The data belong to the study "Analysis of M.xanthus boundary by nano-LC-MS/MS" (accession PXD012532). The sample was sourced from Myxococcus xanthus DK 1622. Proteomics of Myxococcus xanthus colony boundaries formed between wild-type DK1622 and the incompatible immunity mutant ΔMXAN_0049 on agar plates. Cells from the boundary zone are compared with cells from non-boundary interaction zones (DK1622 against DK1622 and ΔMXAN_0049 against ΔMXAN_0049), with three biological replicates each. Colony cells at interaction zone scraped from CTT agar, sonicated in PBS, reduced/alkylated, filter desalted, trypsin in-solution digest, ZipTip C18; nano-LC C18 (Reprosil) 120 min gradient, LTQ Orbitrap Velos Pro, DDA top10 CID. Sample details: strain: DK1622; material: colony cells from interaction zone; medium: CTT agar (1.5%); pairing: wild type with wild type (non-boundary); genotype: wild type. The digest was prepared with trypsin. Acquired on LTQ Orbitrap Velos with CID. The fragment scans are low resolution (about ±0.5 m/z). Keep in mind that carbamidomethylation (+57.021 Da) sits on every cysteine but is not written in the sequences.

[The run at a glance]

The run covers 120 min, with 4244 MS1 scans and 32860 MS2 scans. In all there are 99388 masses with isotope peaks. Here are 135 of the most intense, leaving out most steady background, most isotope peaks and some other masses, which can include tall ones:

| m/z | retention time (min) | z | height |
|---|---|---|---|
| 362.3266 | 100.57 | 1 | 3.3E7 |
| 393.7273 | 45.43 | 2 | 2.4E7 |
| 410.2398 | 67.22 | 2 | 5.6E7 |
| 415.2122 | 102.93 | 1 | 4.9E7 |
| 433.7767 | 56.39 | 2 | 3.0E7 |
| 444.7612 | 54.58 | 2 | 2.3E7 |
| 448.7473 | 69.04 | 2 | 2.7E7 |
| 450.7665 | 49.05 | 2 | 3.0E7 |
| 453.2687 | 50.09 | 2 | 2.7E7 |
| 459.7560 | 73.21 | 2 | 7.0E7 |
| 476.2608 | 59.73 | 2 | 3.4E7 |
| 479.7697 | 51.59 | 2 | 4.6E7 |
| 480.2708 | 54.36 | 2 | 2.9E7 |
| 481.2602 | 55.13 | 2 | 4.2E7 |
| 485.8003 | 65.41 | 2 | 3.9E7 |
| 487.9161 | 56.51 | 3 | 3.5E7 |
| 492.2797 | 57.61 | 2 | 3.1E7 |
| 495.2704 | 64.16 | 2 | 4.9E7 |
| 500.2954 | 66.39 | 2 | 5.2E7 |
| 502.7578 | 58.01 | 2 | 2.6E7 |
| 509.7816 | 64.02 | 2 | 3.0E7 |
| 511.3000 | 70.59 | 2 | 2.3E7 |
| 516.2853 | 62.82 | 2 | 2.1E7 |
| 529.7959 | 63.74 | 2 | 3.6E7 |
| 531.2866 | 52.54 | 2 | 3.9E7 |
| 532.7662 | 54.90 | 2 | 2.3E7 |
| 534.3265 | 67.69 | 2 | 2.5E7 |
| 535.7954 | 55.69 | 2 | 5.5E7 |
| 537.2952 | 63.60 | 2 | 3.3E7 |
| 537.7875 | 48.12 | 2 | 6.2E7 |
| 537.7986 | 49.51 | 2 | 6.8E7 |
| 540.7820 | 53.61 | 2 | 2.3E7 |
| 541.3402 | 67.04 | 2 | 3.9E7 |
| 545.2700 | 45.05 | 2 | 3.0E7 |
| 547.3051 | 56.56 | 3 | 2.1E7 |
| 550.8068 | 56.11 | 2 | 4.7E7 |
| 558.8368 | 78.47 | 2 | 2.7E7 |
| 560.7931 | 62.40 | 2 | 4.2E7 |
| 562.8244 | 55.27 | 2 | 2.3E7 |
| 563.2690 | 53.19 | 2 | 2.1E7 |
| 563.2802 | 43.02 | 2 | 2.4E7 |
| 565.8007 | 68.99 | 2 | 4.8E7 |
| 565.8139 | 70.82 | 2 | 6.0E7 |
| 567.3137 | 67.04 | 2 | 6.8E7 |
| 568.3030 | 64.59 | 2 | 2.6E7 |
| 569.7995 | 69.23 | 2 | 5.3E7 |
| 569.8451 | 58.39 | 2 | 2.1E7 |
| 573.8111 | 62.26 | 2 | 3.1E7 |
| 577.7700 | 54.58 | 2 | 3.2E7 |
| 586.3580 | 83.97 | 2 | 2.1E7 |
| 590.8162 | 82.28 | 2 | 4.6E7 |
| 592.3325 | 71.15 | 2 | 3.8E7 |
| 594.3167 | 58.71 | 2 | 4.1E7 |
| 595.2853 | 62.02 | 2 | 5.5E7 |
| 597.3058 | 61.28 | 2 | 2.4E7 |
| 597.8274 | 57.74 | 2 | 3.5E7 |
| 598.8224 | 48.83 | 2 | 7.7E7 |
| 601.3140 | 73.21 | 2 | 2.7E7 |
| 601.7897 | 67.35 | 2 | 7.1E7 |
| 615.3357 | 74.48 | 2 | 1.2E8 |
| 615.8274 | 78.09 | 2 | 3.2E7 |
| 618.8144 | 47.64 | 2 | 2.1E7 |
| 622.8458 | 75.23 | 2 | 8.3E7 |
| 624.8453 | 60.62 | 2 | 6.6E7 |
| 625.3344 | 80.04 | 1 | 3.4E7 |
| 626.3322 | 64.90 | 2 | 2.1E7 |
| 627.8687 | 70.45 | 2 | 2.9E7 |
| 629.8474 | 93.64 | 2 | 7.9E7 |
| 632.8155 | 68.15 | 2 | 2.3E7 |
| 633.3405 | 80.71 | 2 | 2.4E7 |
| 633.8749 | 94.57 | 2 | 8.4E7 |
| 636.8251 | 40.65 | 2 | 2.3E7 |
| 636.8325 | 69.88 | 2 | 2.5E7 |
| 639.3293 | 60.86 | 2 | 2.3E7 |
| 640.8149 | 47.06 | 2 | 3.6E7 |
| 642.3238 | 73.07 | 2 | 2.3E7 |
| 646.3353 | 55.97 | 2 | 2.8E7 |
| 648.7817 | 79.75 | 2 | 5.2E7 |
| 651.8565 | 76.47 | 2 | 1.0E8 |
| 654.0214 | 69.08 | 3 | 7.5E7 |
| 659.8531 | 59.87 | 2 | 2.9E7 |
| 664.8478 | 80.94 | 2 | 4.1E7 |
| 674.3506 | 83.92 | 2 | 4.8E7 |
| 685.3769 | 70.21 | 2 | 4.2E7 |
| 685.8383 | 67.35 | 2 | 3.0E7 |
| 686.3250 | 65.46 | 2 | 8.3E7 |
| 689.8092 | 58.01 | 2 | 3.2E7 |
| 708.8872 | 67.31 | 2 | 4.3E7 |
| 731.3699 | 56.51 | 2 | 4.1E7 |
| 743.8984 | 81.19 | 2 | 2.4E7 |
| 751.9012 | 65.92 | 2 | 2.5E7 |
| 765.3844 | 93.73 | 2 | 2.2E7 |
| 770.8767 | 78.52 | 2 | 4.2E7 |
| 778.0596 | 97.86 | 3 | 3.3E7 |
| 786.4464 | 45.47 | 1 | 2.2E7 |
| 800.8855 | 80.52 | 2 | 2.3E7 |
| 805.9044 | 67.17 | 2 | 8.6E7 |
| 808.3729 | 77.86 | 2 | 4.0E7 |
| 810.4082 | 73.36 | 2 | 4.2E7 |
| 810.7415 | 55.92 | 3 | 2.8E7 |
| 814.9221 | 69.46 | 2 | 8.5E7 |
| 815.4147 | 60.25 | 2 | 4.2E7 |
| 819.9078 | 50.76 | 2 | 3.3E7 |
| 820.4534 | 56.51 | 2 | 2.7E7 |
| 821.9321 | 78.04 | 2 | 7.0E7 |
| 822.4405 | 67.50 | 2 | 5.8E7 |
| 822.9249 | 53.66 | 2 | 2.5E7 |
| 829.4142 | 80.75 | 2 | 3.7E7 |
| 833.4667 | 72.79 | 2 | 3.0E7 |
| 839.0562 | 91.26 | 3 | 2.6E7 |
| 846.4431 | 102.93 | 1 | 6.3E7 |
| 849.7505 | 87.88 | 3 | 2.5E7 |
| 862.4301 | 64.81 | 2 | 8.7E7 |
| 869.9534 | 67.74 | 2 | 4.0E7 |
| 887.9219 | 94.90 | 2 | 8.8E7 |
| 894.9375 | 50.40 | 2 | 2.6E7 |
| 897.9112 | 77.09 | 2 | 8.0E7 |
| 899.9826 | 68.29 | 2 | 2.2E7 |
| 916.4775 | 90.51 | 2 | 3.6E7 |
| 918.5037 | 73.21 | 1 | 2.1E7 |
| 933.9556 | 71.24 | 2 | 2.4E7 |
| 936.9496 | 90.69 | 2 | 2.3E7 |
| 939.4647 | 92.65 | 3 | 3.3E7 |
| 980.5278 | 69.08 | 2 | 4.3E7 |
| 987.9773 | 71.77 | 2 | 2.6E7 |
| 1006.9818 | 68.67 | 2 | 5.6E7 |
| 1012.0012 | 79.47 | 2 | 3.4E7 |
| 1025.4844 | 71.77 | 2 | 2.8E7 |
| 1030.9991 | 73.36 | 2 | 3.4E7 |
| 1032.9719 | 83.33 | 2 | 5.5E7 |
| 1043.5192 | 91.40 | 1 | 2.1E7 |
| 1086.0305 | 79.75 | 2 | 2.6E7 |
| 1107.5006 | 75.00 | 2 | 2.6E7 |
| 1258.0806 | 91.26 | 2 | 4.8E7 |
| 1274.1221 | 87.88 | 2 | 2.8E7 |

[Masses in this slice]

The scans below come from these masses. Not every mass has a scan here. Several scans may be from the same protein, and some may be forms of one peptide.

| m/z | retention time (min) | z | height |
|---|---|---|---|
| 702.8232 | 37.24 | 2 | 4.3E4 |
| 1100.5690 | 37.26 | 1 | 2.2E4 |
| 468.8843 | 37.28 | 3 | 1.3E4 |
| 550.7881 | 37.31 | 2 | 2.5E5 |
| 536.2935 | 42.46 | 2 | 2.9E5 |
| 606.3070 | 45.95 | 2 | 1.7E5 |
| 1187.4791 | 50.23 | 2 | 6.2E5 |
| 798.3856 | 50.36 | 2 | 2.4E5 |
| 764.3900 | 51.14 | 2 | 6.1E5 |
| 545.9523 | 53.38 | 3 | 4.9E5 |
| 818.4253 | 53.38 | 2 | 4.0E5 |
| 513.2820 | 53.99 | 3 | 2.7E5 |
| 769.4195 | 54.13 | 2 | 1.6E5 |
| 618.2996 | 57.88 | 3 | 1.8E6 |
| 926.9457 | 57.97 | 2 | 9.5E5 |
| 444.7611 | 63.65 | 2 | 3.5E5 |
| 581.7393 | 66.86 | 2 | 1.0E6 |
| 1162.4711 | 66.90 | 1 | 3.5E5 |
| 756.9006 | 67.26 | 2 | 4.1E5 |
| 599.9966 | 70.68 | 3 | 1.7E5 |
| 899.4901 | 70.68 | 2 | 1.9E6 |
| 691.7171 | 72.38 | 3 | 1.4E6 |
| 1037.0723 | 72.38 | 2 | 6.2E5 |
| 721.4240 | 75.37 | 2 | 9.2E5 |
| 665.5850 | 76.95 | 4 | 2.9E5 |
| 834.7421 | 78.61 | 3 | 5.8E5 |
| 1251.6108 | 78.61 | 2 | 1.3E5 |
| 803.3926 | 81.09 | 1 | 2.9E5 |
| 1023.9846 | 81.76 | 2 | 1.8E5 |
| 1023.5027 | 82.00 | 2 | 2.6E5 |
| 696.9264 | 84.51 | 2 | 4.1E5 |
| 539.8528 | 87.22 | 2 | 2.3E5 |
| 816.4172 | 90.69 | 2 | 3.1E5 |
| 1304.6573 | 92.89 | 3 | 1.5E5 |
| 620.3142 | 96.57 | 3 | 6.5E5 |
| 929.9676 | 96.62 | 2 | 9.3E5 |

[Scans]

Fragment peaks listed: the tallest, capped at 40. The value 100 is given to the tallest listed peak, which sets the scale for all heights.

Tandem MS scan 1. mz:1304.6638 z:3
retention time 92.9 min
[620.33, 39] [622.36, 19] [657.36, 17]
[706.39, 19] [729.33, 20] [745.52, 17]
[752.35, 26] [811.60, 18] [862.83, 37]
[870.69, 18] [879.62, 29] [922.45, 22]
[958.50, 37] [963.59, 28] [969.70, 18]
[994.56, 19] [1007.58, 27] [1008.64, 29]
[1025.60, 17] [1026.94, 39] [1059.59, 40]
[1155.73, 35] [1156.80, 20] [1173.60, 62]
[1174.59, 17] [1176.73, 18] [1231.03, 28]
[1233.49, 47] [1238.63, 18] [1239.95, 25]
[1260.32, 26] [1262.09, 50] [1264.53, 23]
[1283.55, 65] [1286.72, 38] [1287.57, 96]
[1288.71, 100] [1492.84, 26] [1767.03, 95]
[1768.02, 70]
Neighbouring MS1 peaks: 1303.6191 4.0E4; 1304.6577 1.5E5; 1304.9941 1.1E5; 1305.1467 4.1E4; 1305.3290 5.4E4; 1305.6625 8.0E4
Fragment ions: -
Proposed sequence: unassigned

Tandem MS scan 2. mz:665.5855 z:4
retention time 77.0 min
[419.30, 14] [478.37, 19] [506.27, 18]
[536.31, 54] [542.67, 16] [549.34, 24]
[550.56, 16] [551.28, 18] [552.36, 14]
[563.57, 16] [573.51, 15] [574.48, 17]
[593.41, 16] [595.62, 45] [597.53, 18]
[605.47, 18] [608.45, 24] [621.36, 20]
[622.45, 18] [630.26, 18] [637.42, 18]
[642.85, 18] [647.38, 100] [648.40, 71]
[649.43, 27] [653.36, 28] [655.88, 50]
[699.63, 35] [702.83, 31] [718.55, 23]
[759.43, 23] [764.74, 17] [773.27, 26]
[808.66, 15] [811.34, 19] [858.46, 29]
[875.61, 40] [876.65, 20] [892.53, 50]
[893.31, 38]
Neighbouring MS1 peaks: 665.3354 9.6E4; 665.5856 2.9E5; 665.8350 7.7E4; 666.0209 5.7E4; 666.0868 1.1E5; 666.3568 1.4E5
Fragment ions: 892.53 [y16++]; 595.62 [y16+++ or y10++]; 875.61 [b9]; 699.63 [y20+++]; 702.83 [y12++]; 858.46 [b9-NH3]; 876.65 [b9 M+1]; 506.27 [b4]; 808.66 [y14++]
Proposed sequence: VENYGPSGAPAVLVDYAHTDDALKR isolated at M+1
Confidence: about even
Close rivals: VENYGPSGAPAVLVDYAHTDDALKR[Deamidated] [less likely]; VEN[Deamidated]YGPSGAPAVLVDYAHTDDALKR [less likely]
Protein: UDP-N-acetylmuramoyl-L-alanyl-D-glutamate--2,6-diaminopimelate ligase (murE, Q1D0S5), if the peptide is right

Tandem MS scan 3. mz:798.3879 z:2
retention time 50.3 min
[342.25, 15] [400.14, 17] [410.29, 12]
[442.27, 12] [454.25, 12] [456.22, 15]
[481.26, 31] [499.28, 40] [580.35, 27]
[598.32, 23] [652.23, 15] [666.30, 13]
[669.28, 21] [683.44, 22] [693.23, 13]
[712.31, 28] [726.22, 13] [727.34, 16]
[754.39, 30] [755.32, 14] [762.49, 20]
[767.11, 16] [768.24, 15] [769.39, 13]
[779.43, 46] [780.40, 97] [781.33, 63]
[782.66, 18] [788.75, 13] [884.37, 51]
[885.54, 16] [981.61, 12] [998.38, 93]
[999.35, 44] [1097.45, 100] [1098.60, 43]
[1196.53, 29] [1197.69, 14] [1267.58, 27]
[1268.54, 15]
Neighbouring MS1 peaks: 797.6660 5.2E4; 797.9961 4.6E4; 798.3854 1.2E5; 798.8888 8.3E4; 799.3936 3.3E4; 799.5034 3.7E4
Fragment ions: 1097.45 [y10]; 998.38 [y9]; 884.37 [y8]; 1098.60 [y10 M+1]; 499.28 [b6]; 481.26 [b6-H2O]; 1196.53 [y11]; 712.31 [y6]; 1267.58 [y12]; 580.35 [b7-H2O]; 598.32 [b7]; 400.14 [b5]; 885.54 [y8 M+1]; 1268.54 [y12 M+1]; 1197.69 [y11 M+1]; 769.39 [b9]
Proposed sequence: ATGVAVVNGDDTYASR
Confidence: almost certain
Protein: UDP-N-acetylmuramoyl-L-alanyl-D-glutamate--2,6-diaminopimelate ligase (murE, Q1D0S5)

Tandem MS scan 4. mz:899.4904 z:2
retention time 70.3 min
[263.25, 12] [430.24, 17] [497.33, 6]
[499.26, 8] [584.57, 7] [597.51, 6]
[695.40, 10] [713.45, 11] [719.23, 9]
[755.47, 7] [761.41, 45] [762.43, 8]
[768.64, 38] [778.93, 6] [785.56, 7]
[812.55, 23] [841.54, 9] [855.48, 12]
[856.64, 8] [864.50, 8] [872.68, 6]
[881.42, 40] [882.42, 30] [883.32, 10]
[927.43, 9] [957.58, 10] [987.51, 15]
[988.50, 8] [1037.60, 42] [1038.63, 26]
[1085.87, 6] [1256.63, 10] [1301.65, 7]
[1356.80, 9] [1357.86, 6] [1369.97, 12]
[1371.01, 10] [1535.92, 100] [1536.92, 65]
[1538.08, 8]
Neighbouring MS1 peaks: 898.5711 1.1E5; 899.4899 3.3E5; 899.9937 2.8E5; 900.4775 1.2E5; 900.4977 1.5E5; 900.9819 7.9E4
Fragment ions: 1535.92 [b16]; 1536.92 [b16 M+1]; 761.41 [y7]; 1037.60 [b11]; 768.64 [b16++]; 1038.63 [b11 M+1]; 263.25 [y2]; 713.45 [b8]; 957.58 [y9]; 695.40 [b8-H2O]; 841.54 [b9]; 719.23 [b15++]; 762.43 [y7 M+1]; 1301.65 [y12]; 584.57 [b7]; 497.33 [b6]
Proposed sequence: GAVAVVSEKPVPSSQVPF
Confidence: highly likely
Protein: UDP-N-acetylmuramoyl-L-alanyl-D-glutamate--2,6-diaminopimelate ligase (murE, Q1D0S5)

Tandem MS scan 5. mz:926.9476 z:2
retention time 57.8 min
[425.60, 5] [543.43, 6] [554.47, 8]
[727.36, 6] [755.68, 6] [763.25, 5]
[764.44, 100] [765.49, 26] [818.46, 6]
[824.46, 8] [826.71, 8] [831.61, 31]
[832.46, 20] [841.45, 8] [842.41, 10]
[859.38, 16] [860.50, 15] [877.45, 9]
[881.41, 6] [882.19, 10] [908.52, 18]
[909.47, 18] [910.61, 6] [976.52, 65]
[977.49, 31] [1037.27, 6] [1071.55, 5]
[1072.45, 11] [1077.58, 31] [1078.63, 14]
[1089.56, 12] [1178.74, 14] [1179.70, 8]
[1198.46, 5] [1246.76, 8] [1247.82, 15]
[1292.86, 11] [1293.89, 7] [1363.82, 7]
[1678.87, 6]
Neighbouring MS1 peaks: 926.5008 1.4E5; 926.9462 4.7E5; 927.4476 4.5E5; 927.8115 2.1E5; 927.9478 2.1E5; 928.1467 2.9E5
Fragment ions: 764.44 [y6]; 976.52 [y8]; 1077.58 [y9]; 977.49 [y8 M+1]; 765.49 [y6 M+1]; 859.38 [b8-H2O]; 1078.63 [y9 M+1]; 1178.74 [y10]; 1089.56 [b10]; 1072.45 [b10-NH3]; 1292.86 [y11]; 877.45 [b8]; 554.47 [y4]; 1179.70 [y10 M+1]; 1363.82 [y12]; 1293.89 [y11 M+1]; 1678.87 [b15]; 543.43 [b5-H2O]; 1071.55 [b10-H2O]
Proposed sequence: TVECANTTPDPLELHR
Confidence: almost certain
Protein: UDP-N-acetylmuramoyl-L-alanyl-D-glutamate--2,6-diaminopimelate ligase (murE, Q1D0S5)

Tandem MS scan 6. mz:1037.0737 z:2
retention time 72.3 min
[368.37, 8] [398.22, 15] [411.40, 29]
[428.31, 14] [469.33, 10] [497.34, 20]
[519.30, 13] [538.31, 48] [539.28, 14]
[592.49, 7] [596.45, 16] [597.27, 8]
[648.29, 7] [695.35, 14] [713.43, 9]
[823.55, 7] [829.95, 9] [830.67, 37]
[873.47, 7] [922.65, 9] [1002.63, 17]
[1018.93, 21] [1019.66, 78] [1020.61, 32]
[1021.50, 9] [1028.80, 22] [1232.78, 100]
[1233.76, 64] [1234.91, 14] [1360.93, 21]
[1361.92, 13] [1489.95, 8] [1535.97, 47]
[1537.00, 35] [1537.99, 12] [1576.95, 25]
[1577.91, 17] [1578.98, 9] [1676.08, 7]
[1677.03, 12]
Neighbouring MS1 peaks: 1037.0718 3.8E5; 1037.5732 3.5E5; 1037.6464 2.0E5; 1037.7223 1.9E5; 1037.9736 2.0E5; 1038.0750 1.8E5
Compared with scan 4, the neutral mass is about 275.17 Da heavier. Shared peaks include scan 4's b6, b8 and b16. Moved by the same mass: that scan's y2 to 538.31 (y4 here), y9 to 1232.78 (y11 here), y12 to 1576.95 (y14 here).
Fragment ions: 1232.78 [y11]; 1019.66 [b11-H2O or y9-NH3]; 1233.76 [y11 M+1]; 538.31 [y4]; 1535.97 [b16]; 1537.00 [b16 M+1]; 1576.95 [y14]; 1360.93 [y12]; 497.34 [b6]; 1577.91 [y14 M+1]; 398.22 [b5]; 539.28 [y4 M+1]; 695.35 [b8-H2O]; 519.30 [b11++]; 1361.92 [y12 M+1]; 469.33 [a6]; 922.65 [y8-NH3]; 713.43 [b8]; 1489.95 [y13]; 1676.08 [y15]; 823.55 [b9-H2O]
Proposed sequence: GAVAVVSEKPVPSSQVPFFK
Confidence: highly likely
Protein: UDP-N-acetylmuramoyl-L-alanyl-D-glutamate--2,6-diaminopimelate ligase (murE, Q1D0S5)

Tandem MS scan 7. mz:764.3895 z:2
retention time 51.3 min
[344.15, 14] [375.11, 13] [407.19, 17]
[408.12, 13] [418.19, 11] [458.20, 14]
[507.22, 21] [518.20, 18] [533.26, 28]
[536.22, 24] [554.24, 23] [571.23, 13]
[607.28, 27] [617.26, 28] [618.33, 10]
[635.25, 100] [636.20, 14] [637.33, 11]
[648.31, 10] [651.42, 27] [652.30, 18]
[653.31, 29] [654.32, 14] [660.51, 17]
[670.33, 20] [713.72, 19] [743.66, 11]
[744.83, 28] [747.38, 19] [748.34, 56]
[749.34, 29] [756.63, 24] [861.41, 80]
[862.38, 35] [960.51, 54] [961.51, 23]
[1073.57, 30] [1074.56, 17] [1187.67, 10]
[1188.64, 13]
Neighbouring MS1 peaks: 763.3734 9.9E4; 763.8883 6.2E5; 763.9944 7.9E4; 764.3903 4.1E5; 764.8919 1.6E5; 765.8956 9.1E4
Fragment ions: -
Proposed sequence: unknown

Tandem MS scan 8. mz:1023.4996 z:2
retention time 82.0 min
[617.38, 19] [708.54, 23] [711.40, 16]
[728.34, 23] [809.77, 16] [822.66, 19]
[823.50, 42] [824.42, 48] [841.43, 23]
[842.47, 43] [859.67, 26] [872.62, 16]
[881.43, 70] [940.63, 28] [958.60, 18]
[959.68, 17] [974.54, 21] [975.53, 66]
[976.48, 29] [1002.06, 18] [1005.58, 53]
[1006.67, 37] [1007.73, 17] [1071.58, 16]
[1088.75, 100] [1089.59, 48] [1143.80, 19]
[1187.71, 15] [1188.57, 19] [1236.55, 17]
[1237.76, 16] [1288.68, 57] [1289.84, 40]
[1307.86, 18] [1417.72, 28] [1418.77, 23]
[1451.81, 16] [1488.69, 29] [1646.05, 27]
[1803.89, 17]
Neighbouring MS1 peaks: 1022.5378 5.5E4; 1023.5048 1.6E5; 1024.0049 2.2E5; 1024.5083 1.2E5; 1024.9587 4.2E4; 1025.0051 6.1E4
Fragment ions: 1088.75 [y9]; 975.53 [y8]; 1288.68 [y11]; 1089.59 [y9 M+1]; 1289.84 [y11 M+1]; 976.48 [y8 M+1]; 1488.69 [y13]; 1417.72 [y12]; 1418.77 [y12 M+1]; 841.43 [b8-H2O]; 617.38 [y5]; 958.60 [b9]; 809.77 [y14++]; 1071.58 [b10]; 1187.71 [y10]
Proposed sequence: LDVTEAETVLNEDHYGLK
Confidence: highly likely
Protein: Lon protease 1 (lon1, P36773)

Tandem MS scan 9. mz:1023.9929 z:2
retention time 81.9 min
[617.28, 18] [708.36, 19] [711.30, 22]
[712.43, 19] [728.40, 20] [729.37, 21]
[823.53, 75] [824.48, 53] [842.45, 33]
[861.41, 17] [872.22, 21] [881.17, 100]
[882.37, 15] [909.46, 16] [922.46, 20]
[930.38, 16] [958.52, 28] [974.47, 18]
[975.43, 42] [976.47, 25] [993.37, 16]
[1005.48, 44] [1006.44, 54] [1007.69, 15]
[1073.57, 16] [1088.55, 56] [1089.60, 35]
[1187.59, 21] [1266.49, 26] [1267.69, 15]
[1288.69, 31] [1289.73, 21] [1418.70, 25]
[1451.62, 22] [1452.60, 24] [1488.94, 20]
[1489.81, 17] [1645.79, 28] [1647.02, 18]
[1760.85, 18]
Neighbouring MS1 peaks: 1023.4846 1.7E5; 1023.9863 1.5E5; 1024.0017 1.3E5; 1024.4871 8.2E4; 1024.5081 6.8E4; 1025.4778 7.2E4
Fragment ions: 1089.60 [y9]; 958.52 [b9]; 976.47 [y8]; 1418.70 [y12]; 617.28 [y5]; 861.41 [y7]
Proposed sequence: LDVTEAETVLN[Deamidated]EDHYGLK
Confidence: less likely
Close rivals: LDVTEAETVLNEDHYGLK isolated at M+1 [less likely]
A deamidated peptide is hard to tell from a heavier isotope of the unmodified one.
Protein: Lon protease 1 (lon1, P36773), if the peptide is right

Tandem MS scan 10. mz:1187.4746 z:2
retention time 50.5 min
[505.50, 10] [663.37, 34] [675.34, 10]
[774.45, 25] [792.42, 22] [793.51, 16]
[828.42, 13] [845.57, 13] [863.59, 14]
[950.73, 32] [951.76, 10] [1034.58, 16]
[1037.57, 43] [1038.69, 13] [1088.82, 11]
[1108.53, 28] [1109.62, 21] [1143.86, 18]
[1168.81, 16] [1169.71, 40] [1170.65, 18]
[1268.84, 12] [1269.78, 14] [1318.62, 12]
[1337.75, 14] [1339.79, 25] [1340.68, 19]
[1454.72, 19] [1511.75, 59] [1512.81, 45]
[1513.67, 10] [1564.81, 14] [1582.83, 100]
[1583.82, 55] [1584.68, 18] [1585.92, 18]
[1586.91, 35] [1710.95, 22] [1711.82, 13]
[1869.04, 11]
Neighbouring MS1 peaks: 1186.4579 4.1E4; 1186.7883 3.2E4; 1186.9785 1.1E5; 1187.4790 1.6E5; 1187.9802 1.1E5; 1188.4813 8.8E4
Fragment ions: -
Proposed sequence: unidentified

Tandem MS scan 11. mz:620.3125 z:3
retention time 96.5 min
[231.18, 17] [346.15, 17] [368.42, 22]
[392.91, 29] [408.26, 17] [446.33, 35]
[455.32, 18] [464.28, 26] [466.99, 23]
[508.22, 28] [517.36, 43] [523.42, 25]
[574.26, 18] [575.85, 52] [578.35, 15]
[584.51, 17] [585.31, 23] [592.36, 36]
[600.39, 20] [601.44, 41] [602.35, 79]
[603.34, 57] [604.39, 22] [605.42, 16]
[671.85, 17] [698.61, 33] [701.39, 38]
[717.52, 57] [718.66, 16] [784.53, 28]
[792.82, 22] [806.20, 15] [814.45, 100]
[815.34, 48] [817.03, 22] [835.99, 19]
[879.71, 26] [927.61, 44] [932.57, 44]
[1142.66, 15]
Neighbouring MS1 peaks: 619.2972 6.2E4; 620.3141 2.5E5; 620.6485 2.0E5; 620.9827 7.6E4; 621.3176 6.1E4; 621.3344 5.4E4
Fragment ions: 814.45 [b7]; 717.52 [y7]; 815.34 [b7 M+1]; 932.57 [y9]; 927.61 [b8]; 517.36 [y5]; 601.44 [y6-NH3]; 701.39 [b6]; 446.33 [y4]; 698.61 [b13-H2O++]; 508.22 [b9++]; 879.71 [y16++]; 464.28 [b8++]; 523.42 [y10++]; 466.99 [y9++]; 792.82 [b15++]; 600.39 [y6-H2O]; 455.32 [b8-H2O++]; 346.15 [b3]; 231.18 [b2]; 671.85 [b12++]; 718.66 [y7 M+1]; 806.20 [y15-H2O++]; 1142.66 [b10]
Proposed sequence: TEDPEEIISQVTAGIEK
Confidence: almost certain
Protein: UDP-N-acetylmuramoyl-L-alanyl-D-glutamate--2,6-diaminopimelate ligase (murE, Q1D0S5)

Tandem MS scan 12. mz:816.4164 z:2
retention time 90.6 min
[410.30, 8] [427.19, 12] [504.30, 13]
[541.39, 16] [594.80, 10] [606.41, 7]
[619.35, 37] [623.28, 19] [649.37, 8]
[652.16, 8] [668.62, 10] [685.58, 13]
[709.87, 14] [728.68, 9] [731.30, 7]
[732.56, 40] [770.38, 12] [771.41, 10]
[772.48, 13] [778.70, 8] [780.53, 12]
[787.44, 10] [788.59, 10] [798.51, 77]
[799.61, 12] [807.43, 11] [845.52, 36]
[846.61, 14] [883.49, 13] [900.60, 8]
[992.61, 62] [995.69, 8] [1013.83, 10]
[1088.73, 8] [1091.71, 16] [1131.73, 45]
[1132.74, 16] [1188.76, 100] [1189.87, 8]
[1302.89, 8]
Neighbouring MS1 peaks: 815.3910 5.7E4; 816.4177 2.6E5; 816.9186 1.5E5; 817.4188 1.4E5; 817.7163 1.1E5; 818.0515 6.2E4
Fragment ions: 1188.76 [y10]; 992.61 [y8]; 732.56 [y6]; 619.35 [y5]; 845.52 [y7]; 623.28 [b7-NH3]; 1091.71 [y9]; 541.39 [b6]; 846.61 [y7 M+1]; 883.49 [b9-NH3]; 504.30 [y4]; 427.19 [b5-NH3]; 770.38 [b8-NH3]; 807.43 [parent-H2O++]; 787.44 [b8]; 1189.87 [y10 M+1]; 652.16 [y11++]; 1302.89 [y11]; 995.69 [b10-H2O]; 900.60 [b9]
Proposed sequence: AGSNNPVFLLDEIDK
Confidence: almost certain
Protein: Lon protease 1 (lon1, P36773)

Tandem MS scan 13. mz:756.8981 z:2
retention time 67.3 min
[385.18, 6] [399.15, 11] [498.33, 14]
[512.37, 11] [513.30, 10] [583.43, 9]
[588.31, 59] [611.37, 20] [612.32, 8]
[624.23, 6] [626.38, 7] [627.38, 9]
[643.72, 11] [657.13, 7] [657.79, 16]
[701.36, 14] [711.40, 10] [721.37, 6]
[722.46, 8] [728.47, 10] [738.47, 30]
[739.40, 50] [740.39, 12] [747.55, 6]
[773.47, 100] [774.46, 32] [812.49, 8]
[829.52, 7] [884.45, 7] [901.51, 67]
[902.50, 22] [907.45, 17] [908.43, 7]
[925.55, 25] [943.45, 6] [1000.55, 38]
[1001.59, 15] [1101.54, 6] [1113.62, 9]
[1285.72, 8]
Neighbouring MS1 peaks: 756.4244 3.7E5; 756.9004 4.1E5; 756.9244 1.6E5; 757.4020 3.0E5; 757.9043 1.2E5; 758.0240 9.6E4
Fragment ions: 588.31 [y5]; 1000.55 [y11]; 925.55 [b11]; 907.45 [b11-H2O]; 1001.59 [y11 M+1]; 701.36 [y6]; 513.30 [b5]; 627.38 [b7]; 1285.72 [y14]; 812.49 [b10]; 829.52 [y8]; 1101.54 [y12]; 943.45 [y10]
Proposed sequence: NILATGGGGALPGMQR
Confidence: almost certain
Protein: PilT (pilT, Q6LE25)

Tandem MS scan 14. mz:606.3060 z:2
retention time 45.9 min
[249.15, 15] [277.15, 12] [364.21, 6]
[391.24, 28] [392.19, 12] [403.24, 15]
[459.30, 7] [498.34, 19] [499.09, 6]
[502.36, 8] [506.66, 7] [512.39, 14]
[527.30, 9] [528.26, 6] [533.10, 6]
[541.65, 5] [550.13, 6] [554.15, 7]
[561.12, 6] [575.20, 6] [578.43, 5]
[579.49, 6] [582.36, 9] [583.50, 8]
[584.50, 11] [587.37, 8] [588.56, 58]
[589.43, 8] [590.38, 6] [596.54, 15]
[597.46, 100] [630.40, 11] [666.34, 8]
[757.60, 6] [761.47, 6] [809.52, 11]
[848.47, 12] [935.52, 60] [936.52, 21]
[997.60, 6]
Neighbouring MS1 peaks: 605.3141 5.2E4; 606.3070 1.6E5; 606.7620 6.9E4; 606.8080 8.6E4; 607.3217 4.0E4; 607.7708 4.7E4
Fragment ions: 597.46 [parent-H2O++]; 935.52 [y9]; 936.52 [y9 M+1]; 249.15 [a2]; 403.24 [y4]; 277.15 [b2]; 848.47 [y8]; 630.40 [y6]; 809.52 [b7]; 582.36 [b5]; 502.36 [y5]; 459.30 [y9-H2O++]; 364.21 [b3]; 761.47 [y7]
Proposed sequence: IYSSMQVGQAK
Confidence: almost certain
Protein: PilT (pilT, Q6LE25)

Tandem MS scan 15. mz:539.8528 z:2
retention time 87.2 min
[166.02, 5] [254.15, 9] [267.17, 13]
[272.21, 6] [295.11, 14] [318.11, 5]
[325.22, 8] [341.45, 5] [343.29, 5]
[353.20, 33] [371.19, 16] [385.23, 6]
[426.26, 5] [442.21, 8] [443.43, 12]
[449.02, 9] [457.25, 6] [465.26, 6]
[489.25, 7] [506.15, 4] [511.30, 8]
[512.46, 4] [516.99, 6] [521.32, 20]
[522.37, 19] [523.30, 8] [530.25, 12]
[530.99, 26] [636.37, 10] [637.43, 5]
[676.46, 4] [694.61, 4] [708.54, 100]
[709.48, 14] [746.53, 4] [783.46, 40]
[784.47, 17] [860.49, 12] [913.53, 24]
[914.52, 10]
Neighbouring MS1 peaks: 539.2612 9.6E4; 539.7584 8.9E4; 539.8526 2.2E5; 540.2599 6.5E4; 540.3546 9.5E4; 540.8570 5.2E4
Fragment ions: 708.54 [y6]; 353.20 [b4-H2O]; 530.99 [parent-H2O++]; 371.19 [b4]; 709.48 [y6 M+1]; 254.15 [b3-H2O]; 511.30 [y9++]; 272.21 [b3]; 385.23 [y3]; 343.29 [a4]; 676.46 [b7-H2O]; 694.61 [b7]
Proposed sequence: GLTVPLLPLR
Confidence: highly likely
Protein: Lon protease 1 (lon1, P36773)

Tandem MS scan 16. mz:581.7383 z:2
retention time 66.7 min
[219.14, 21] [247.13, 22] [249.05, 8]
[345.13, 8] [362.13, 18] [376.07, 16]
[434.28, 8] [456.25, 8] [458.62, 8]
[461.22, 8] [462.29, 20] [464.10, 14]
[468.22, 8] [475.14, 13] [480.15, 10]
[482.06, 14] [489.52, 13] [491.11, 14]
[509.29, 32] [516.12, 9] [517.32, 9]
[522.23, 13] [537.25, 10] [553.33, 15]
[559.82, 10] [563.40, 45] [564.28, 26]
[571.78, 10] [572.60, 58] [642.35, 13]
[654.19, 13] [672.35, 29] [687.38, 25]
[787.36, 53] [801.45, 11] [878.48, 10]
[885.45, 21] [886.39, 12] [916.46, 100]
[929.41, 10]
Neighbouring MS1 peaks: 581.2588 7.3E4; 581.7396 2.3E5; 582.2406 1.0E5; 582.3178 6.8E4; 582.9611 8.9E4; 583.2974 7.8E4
Fragment ions: 916.46 [y7]; 572.60 [parent-H2O++]; 787.36 [y6]; 509.29 [y4]; 672.35 [y5]; 247.13 [b2]; 219.14 [a2]; 362.13 [y3]; 376.07 [b3]; 491.11 [b4]; 654.19 [b5]; 929.41 [b7]; 458.62 [y7++]
Proposed sequence: DMEDYFQSK
Confidence: almost certain
Protein: UDP-N-acetylmuramoyl-L-alanyl-D-glutamate--2,6-diaminopimelate ligase (murE, Q1D0S5)

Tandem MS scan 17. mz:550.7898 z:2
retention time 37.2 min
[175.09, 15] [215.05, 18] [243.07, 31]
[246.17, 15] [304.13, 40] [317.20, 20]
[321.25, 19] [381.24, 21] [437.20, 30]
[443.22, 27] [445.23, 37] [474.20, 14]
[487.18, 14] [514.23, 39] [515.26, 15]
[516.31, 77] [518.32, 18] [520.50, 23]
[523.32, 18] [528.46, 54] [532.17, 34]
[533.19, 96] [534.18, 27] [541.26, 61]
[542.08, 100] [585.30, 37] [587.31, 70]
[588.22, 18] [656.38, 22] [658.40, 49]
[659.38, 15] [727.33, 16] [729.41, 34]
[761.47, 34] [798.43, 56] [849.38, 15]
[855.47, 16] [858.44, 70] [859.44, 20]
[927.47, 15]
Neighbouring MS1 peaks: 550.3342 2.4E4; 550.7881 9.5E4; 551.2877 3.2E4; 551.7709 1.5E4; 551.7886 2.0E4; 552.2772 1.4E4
Fragment ions: 542.08 [parent-H2O++]; 516.31 [y5]; 858.44 [y9]; 587.31 [y6]; 658.40 [y7]; 514.23 [b5]; 445.23 [y4]; 585.30 [b6]; 729.41 [y8]; 243.07 [b2]; 443.22 [b4]; 656.38 [b7]; 859.44 [y9 M+1]; 317.20 [y3]; 215.05 [a2]; 588.22 [y6 M+1]; 855.47 [b9]; 246.17 [y2]; 515.26 [b5 M+1]; 659.38 [y7 M+1]; 175.09 [y1]
Proposed sequence: LEEAAAAQAAR
Confidence: almost certain
Protein: FHA domain protein (MXAN_2001, Q1DAT7)

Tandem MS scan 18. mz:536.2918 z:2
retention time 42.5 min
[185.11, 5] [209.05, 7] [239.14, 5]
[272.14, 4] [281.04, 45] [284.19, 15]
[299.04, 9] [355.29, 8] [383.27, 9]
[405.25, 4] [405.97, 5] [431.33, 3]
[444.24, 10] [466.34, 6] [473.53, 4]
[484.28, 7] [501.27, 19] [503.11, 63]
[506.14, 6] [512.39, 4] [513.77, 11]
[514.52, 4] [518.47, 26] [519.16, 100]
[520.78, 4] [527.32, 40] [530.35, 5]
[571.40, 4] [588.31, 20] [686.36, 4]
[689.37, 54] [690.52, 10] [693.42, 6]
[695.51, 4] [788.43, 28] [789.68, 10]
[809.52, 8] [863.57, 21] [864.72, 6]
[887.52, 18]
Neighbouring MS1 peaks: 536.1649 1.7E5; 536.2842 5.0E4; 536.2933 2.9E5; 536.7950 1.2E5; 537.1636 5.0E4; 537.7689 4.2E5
Fragment ions: 689.37 [y6]; 527.32 [parent-H2O++]; 788.43 [y7]; 588.31 [y5]; 501.27 [y4]; 887.52 [y8]; 284.19 [b3]; 444.24 [y8++]; 690.52 [y6 M+1]; 383.27 [b4]; 355.29 [a4]; 466.34 [b5-H2O]; 185.11 [b2]; 686.36 [b7]; 571.40 [b6]; 272.14 [y2]
Proposed sequence: LAVVTSDNPR
Confidence: almost certain
Protein: UDP-N-acetylmuramoyl-L-alanyl-D-glutamate--2,6-diaminopimelate ligase (murE, Q1D0S5)

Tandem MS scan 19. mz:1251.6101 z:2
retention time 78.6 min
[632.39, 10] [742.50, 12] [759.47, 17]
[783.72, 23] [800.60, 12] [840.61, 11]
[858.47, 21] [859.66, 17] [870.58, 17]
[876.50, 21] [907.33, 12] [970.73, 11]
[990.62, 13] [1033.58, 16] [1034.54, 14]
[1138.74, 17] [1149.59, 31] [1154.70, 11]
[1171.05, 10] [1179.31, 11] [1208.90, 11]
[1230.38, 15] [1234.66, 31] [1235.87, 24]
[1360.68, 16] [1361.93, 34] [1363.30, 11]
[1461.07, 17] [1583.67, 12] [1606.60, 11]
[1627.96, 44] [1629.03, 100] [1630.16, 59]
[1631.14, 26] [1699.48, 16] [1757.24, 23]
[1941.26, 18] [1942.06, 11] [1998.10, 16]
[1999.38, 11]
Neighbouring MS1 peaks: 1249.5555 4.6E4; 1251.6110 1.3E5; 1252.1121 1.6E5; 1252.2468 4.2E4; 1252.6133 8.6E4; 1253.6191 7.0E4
Fragment ions: 1627.96 [y15]; 858.47 [b9-NH3]; 870.58 [y8]; 1033.58 [y9]; 1360.68 [y12]; 970.73 [y19++]; 632.39 [a6]
Proposed sequence: VENYGPSGAPAVLVDYAHTDDALK
Confidence: highly likely
Protein: UDP-N-acetylmuramoyl-L-alanyl-D-glutamate--2,6-diaminopimelate ligase (murE, Q1D0S5)

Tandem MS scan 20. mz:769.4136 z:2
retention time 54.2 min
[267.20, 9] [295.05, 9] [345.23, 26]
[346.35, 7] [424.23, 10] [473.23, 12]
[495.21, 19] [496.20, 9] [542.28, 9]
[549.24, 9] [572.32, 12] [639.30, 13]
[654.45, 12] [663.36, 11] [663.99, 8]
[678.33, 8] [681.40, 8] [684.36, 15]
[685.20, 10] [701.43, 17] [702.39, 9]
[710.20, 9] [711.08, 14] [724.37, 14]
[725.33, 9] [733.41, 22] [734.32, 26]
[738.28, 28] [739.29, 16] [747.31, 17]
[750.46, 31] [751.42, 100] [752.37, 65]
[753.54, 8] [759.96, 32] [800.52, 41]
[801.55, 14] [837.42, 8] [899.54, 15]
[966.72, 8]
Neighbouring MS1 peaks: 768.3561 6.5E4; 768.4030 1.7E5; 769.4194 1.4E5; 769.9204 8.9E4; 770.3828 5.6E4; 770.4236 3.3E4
Fragment ions: 800.52 [y7]; 759.96 [parent-H2O++]; 738.28 [b7]; 701.43 [y6]; 739.29 [b7 M+1]; 899.54 [y8]; 684.36 [y6-NH3]; 801.55 [y7 M+1]; 639.30 [b6]; 572.32 [y5]; 473.23 [y4]; 663.36 [y12++]; 702.39 [y6 M+1]; 837.42 [b8]
Proposed sequence: LVSDSHVVEVAVQR
Confidence: highly likely
Protein: Uncharacterized protein (MXAN_7516, Q1CXJ3)

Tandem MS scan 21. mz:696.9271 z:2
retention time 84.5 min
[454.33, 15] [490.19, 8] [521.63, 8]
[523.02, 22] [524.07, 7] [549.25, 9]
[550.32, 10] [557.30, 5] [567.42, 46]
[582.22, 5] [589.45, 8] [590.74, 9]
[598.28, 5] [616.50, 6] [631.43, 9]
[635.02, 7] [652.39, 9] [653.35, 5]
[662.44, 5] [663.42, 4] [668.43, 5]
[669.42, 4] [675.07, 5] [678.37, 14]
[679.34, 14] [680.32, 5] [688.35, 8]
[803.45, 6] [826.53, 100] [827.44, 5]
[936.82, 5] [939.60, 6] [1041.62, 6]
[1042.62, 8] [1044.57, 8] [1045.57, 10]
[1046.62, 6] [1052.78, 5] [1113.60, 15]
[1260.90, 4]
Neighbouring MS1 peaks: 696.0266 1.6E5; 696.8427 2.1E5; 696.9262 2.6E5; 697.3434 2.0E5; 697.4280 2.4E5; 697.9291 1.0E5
Fragment ions: 826.53 [y8]; 567.42 [b5]; 454.33 [b4]; 550.32 [b5-NH3]; 549.25 [b5-H2O]; 590.74 [y11++]; 616.50 [y6]; 1046.62 [b10]; 939.60 [y9]; 1052.78 [y10]; 827.44 [y8 M+1]; 598.28 [y6-H2O]
Proposed sequence: VIQLLPLPDGTVK
Confidence: almost certain
Protein: Lon protease 1 (lon1, P36773)

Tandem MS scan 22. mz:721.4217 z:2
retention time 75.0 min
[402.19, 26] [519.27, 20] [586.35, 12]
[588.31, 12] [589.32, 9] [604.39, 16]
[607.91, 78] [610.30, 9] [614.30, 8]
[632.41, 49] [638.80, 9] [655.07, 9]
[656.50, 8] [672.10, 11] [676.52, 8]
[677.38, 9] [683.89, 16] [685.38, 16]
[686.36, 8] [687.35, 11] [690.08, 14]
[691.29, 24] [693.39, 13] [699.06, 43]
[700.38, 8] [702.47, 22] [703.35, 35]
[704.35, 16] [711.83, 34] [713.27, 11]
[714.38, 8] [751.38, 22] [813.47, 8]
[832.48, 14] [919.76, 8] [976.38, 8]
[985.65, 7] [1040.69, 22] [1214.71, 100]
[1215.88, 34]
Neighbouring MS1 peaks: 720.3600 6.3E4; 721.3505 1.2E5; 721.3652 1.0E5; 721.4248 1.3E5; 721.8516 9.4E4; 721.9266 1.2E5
Fragment ions: 1214.71 [y12]; 607.91 [y12++]; 1215.88 [y12 M+1]; 402.19 [y4]; 1040.69 [b10]; 685.38 [y7]; 832.48 [y8]; 586.35 [y6]; 672.10 [y13++]; 610.30 [b6]; 686.36 [y7 M+1]
Proposed sequence: VKPGDLFVAIPGTK
Confidence: highly likely
Protein: UDP-N-acetylmuramoyl-L-alanyl-D-glutamate--2,6-diaminopimelate ligase (murE, Q1D0S5)

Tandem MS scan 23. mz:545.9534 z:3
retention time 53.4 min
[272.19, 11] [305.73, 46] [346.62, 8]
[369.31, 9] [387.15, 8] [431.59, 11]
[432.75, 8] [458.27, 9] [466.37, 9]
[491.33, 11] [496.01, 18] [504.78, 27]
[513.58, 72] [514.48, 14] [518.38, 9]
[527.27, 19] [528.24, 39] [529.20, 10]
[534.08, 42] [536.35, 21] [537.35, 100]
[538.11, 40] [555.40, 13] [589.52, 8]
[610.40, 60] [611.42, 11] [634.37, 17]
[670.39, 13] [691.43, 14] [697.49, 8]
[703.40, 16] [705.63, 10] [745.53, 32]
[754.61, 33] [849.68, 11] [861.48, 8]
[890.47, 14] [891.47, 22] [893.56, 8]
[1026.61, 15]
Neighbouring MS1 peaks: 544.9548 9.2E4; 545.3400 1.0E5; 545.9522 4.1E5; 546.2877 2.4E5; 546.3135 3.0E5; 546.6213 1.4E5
Fragment ions: 513.58 [y4]; 610.40 [y5]; 305.73 [y5++]; 528.24 [y10++]; 754.61 [y7 or y14++]; 527.27 [y15+++]; 1026.61 [b11]; 514.48 [y4 M+1]; 611.42 [y5 M+1]; 697.49 [y6]
Proposed sequence: GASDLHVTTGSPPQLR
Confidence: highly likely
Protein: PilT (pilT, Q6LE25)

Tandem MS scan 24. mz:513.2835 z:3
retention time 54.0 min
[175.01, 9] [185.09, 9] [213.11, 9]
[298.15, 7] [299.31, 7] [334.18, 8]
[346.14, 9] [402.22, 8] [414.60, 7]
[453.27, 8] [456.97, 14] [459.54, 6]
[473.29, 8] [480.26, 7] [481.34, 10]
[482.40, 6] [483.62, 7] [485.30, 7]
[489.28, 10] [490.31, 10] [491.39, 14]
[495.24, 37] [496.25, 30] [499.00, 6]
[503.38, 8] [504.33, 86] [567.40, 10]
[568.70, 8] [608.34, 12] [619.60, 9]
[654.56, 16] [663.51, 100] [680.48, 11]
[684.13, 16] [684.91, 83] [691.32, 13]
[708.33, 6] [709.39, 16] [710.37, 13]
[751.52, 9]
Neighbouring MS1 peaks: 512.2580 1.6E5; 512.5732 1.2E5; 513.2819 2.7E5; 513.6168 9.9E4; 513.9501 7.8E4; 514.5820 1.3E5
Fragment ions: 663.51 [y12++]; 185.09 [a2]; 213.11 [b2]; 175.01 [y1]; 473.29 [y4]; 402.22 [y3]; 568.70 [b11++]; 483.62 [b9++]
Proposed sequence: LVSDSHVVEVAVQR
Confidence: highly likely
Protein: Uncharacterized protein (MXAN_7516, Q1CXJ3)

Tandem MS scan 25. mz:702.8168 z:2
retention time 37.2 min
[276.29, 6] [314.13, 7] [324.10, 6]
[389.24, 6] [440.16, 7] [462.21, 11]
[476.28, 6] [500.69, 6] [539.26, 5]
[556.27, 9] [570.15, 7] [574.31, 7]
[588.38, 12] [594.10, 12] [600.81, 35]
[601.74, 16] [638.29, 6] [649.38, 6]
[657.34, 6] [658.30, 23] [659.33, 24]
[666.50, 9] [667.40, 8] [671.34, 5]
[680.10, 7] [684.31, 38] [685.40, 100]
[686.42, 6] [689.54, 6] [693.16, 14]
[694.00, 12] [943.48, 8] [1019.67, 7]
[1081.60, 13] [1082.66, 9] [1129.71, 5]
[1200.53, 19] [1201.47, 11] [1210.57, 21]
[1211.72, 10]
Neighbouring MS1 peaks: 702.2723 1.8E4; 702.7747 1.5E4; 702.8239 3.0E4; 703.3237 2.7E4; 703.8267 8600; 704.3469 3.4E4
Fragment ions: 1210.57 [y10]; 1081.60 [y9]; 588.38 [b5]; 462.21 [y4]; 1211.72 [y10 M+1]; 1082.66 [y9 M+1]; 943.48 [b8]; 570.15 [b5-H2O]; 689.54 [y6]; 276.29 [y2]; 324.10 [b3]; 671.34 [y6-H2O]; 1129.71 [b10]
Proposed sequence: GHETYQQVGEEK
Confidence: highly likely
Protein: UDP-N-acetylmuramoyl-L-alanyl-D-glutamate--2,6-diaminopimelate ligase (murE, Q1D0S5)

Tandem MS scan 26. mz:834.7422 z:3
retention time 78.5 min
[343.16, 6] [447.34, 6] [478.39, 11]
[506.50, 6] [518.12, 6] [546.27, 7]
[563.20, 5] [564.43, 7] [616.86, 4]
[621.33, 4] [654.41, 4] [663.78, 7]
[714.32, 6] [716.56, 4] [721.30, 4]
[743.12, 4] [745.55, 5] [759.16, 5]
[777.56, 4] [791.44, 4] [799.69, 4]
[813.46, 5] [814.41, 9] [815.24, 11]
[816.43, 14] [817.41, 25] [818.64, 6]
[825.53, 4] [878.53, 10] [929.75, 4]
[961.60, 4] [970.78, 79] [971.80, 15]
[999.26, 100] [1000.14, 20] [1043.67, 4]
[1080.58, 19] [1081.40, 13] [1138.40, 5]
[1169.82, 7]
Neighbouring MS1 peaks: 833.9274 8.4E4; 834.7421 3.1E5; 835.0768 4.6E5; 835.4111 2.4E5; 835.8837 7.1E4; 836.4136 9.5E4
Fragment ions: 999.26 [y20++]; 970.78 [y19++]; 1080.58 [y21++]; 878.53 [y17++]; 814.41 [y15++]; 546.27 [b5-NH3]; 343.16 [b3]; 563.20 [b5]; 1043.67 [b11]
Proposed sequence: VENYGPSGAPAVLVDYAHTDDALK
Confidence: highly likely
Protein: UDP-N-acetylmuramoyl-L-alanyl-D-glutamate--2,6-diaminopimelate ligase (murE, Q1D0S5)

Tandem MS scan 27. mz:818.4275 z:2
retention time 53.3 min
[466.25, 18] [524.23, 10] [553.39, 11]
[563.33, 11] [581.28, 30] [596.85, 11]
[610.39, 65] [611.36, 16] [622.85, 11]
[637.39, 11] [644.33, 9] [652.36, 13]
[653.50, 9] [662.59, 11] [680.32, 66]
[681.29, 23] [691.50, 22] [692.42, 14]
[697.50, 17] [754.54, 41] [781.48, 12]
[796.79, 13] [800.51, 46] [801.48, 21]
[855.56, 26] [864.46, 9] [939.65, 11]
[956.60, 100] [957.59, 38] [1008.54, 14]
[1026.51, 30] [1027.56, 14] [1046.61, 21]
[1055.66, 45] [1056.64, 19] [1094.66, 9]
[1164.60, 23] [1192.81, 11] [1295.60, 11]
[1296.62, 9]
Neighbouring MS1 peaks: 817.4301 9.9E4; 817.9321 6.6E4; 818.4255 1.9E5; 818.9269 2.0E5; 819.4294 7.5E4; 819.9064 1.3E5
Same neutral mass as scan 23, in a different charge state and at about the same time. Shared peaks include that scan's b11, y5 and y6.
Fragment ions: 956.60 [y9]; 680.32 [b7]; 610.39 [y5]; 1055.66 [y10]; 754.54 [y7]; 957.59 [y9 M+1]; 1026.51 [b11]; 581.28 [b6]; 855.56 [y8]; 681.29 [b7 M+1]; 1056.64 [y10 M+1]; 697.50 [y6]; 611.36 [y5 M+1]; 1008.54 [b11-H2O]; 1027.56 [b11 M+1]; 652.36 [a7]; 781.48 [b8]; 939.65 [b10 or y9-NH3]; 563.33 [b6-H2O]; 1192.81 [y11]; 553.39 [a6]; 596.85 [y11++]; 864.46 [b9-H2O]
Proposed sequence: GASDLHVTTGSPPQLR
Confidence: almost certain
Protein: PilT (pilT, Q6LE25)

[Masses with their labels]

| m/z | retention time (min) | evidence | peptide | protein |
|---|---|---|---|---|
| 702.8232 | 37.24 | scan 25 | GHETYQQVGEEK | murE |
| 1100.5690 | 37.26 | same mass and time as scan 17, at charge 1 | LEEAAAAQAAR | FHA domain protein (Q1DAT7) |
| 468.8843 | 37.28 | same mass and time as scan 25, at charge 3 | GHETYQQVGEEK | murE |
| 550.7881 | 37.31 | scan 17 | LEEAAAAQAAR | FHA domain protein (Q1DAT7) |
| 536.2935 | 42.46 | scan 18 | LAVVTSDNPR | murE |
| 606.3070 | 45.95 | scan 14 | IYSSMQVGQAK | pilT |
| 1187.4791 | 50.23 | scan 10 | unassigned | - |
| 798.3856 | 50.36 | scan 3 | ATGVAVVNGDDTYASR | murE |
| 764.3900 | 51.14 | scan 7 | unassigned | - |
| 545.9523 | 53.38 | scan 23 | GASDLHVTTGSPPQLR | pilT |
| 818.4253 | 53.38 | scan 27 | GASDLHVTTGSPPQLR | pilT |
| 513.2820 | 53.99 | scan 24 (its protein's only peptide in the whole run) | LVSDSHVVEVAVQR | Uncharacterized protein (Q1CXJ3) (rests on one peptide) |
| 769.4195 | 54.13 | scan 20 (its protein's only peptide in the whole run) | LVSDSHVVEVAVQR | Uncharacterized protein (Q1CXJ3) (rests on one peptide) |
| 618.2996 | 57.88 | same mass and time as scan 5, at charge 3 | TVECANTTPDPLELHR | murE |
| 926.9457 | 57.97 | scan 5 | TVECANTTPDPLELHR | murE |
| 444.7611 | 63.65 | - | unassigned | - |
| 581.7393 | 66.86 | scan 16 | DMEDYFQSK | murE |
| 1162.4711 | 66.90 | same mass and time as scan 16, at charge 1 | DMEDYFQSK | murE |
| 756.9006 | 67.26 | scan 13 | NILATGGGGALPGMQR | pilT |
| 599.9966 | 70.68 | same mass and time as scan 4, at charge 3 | GAVAVVSEKPVPSSQVPF | murE |
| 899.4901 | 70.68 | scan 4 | GAVAVVSEKPVPSSQVPF | murE |
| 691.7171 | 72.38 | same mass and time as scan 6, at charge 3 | GAVAVVSEKPVPSSQVPFFK | murE |
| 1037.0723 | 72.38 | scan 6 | GAVAVVSEKPVPSSQVPFFK | murE |
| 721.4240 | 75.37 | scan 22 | VKPGDLFVAIPGTK | murE |
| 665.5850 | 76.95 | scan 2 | VENYGPSGAPAVLVDYAHTDDALKR isolated at M+1 (uncertain) | murE, if the peptide is right |
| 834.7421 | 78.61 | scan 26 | VENYGPSGAPAVLVDYAHTDDALK | murE |
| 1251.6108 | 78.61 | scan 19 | VENYGPSGAPAVLVDYAHTDDALK | murE |
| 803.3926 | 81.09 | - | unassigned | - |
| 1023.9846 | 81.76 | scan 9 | LDVTEAETVLN[Deamidated]EDHYGLK (only a guess) | lon1, if the peptide is right |
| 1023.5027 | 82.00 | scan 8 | LDVTEAETVLNEDHYGLK | lon1 |
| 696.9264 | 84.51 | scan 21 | VIQLLPLPDGTVK | lon1 |
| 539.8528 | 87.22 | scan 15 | GLTVPLLPLR | lon1 |
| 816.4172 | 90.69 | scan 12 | AGSNNPVFLLDEIDK | lon1 |
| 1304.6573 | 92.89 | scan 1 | unassigned | - |
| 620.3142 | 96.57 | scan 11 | TEDPEEIISQVTAGIEK | murE |
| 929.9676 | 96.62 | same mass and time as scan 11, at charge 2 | TEDPEEIISQVTAGIEK | murE |

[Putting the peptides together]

- Scans 3, 4, 5, 6, 11, 16, 18, 19, 22, 25 and 26: 10 peptides of UDP-N-acetylmuramoyl-L-alanyl-D-glutamate--2,6-diaminopimelate ligase (murE, Q1D0S5). These scans cover residues 34-47, 61-80, 146-161, 211-219, 229-244, 339-362, 404-430 and 477-488 of its 507 residues. Scan 2 may belong here too.
- Scans 8, 12, 15 and 21: 4 peptides of Lon protease 1 (lon1, P36773). These scans cover residues 15-24, 89-101, 323-340 and 425-439 of its 817 residues. Scan 9 may belong here too.
- Scans 13, 14, 23 and 27: 3 peptides of PilT (pilT, Q6LE25). These scans cover residues 15-30, 303-313 and 349-364 of its 372 residues.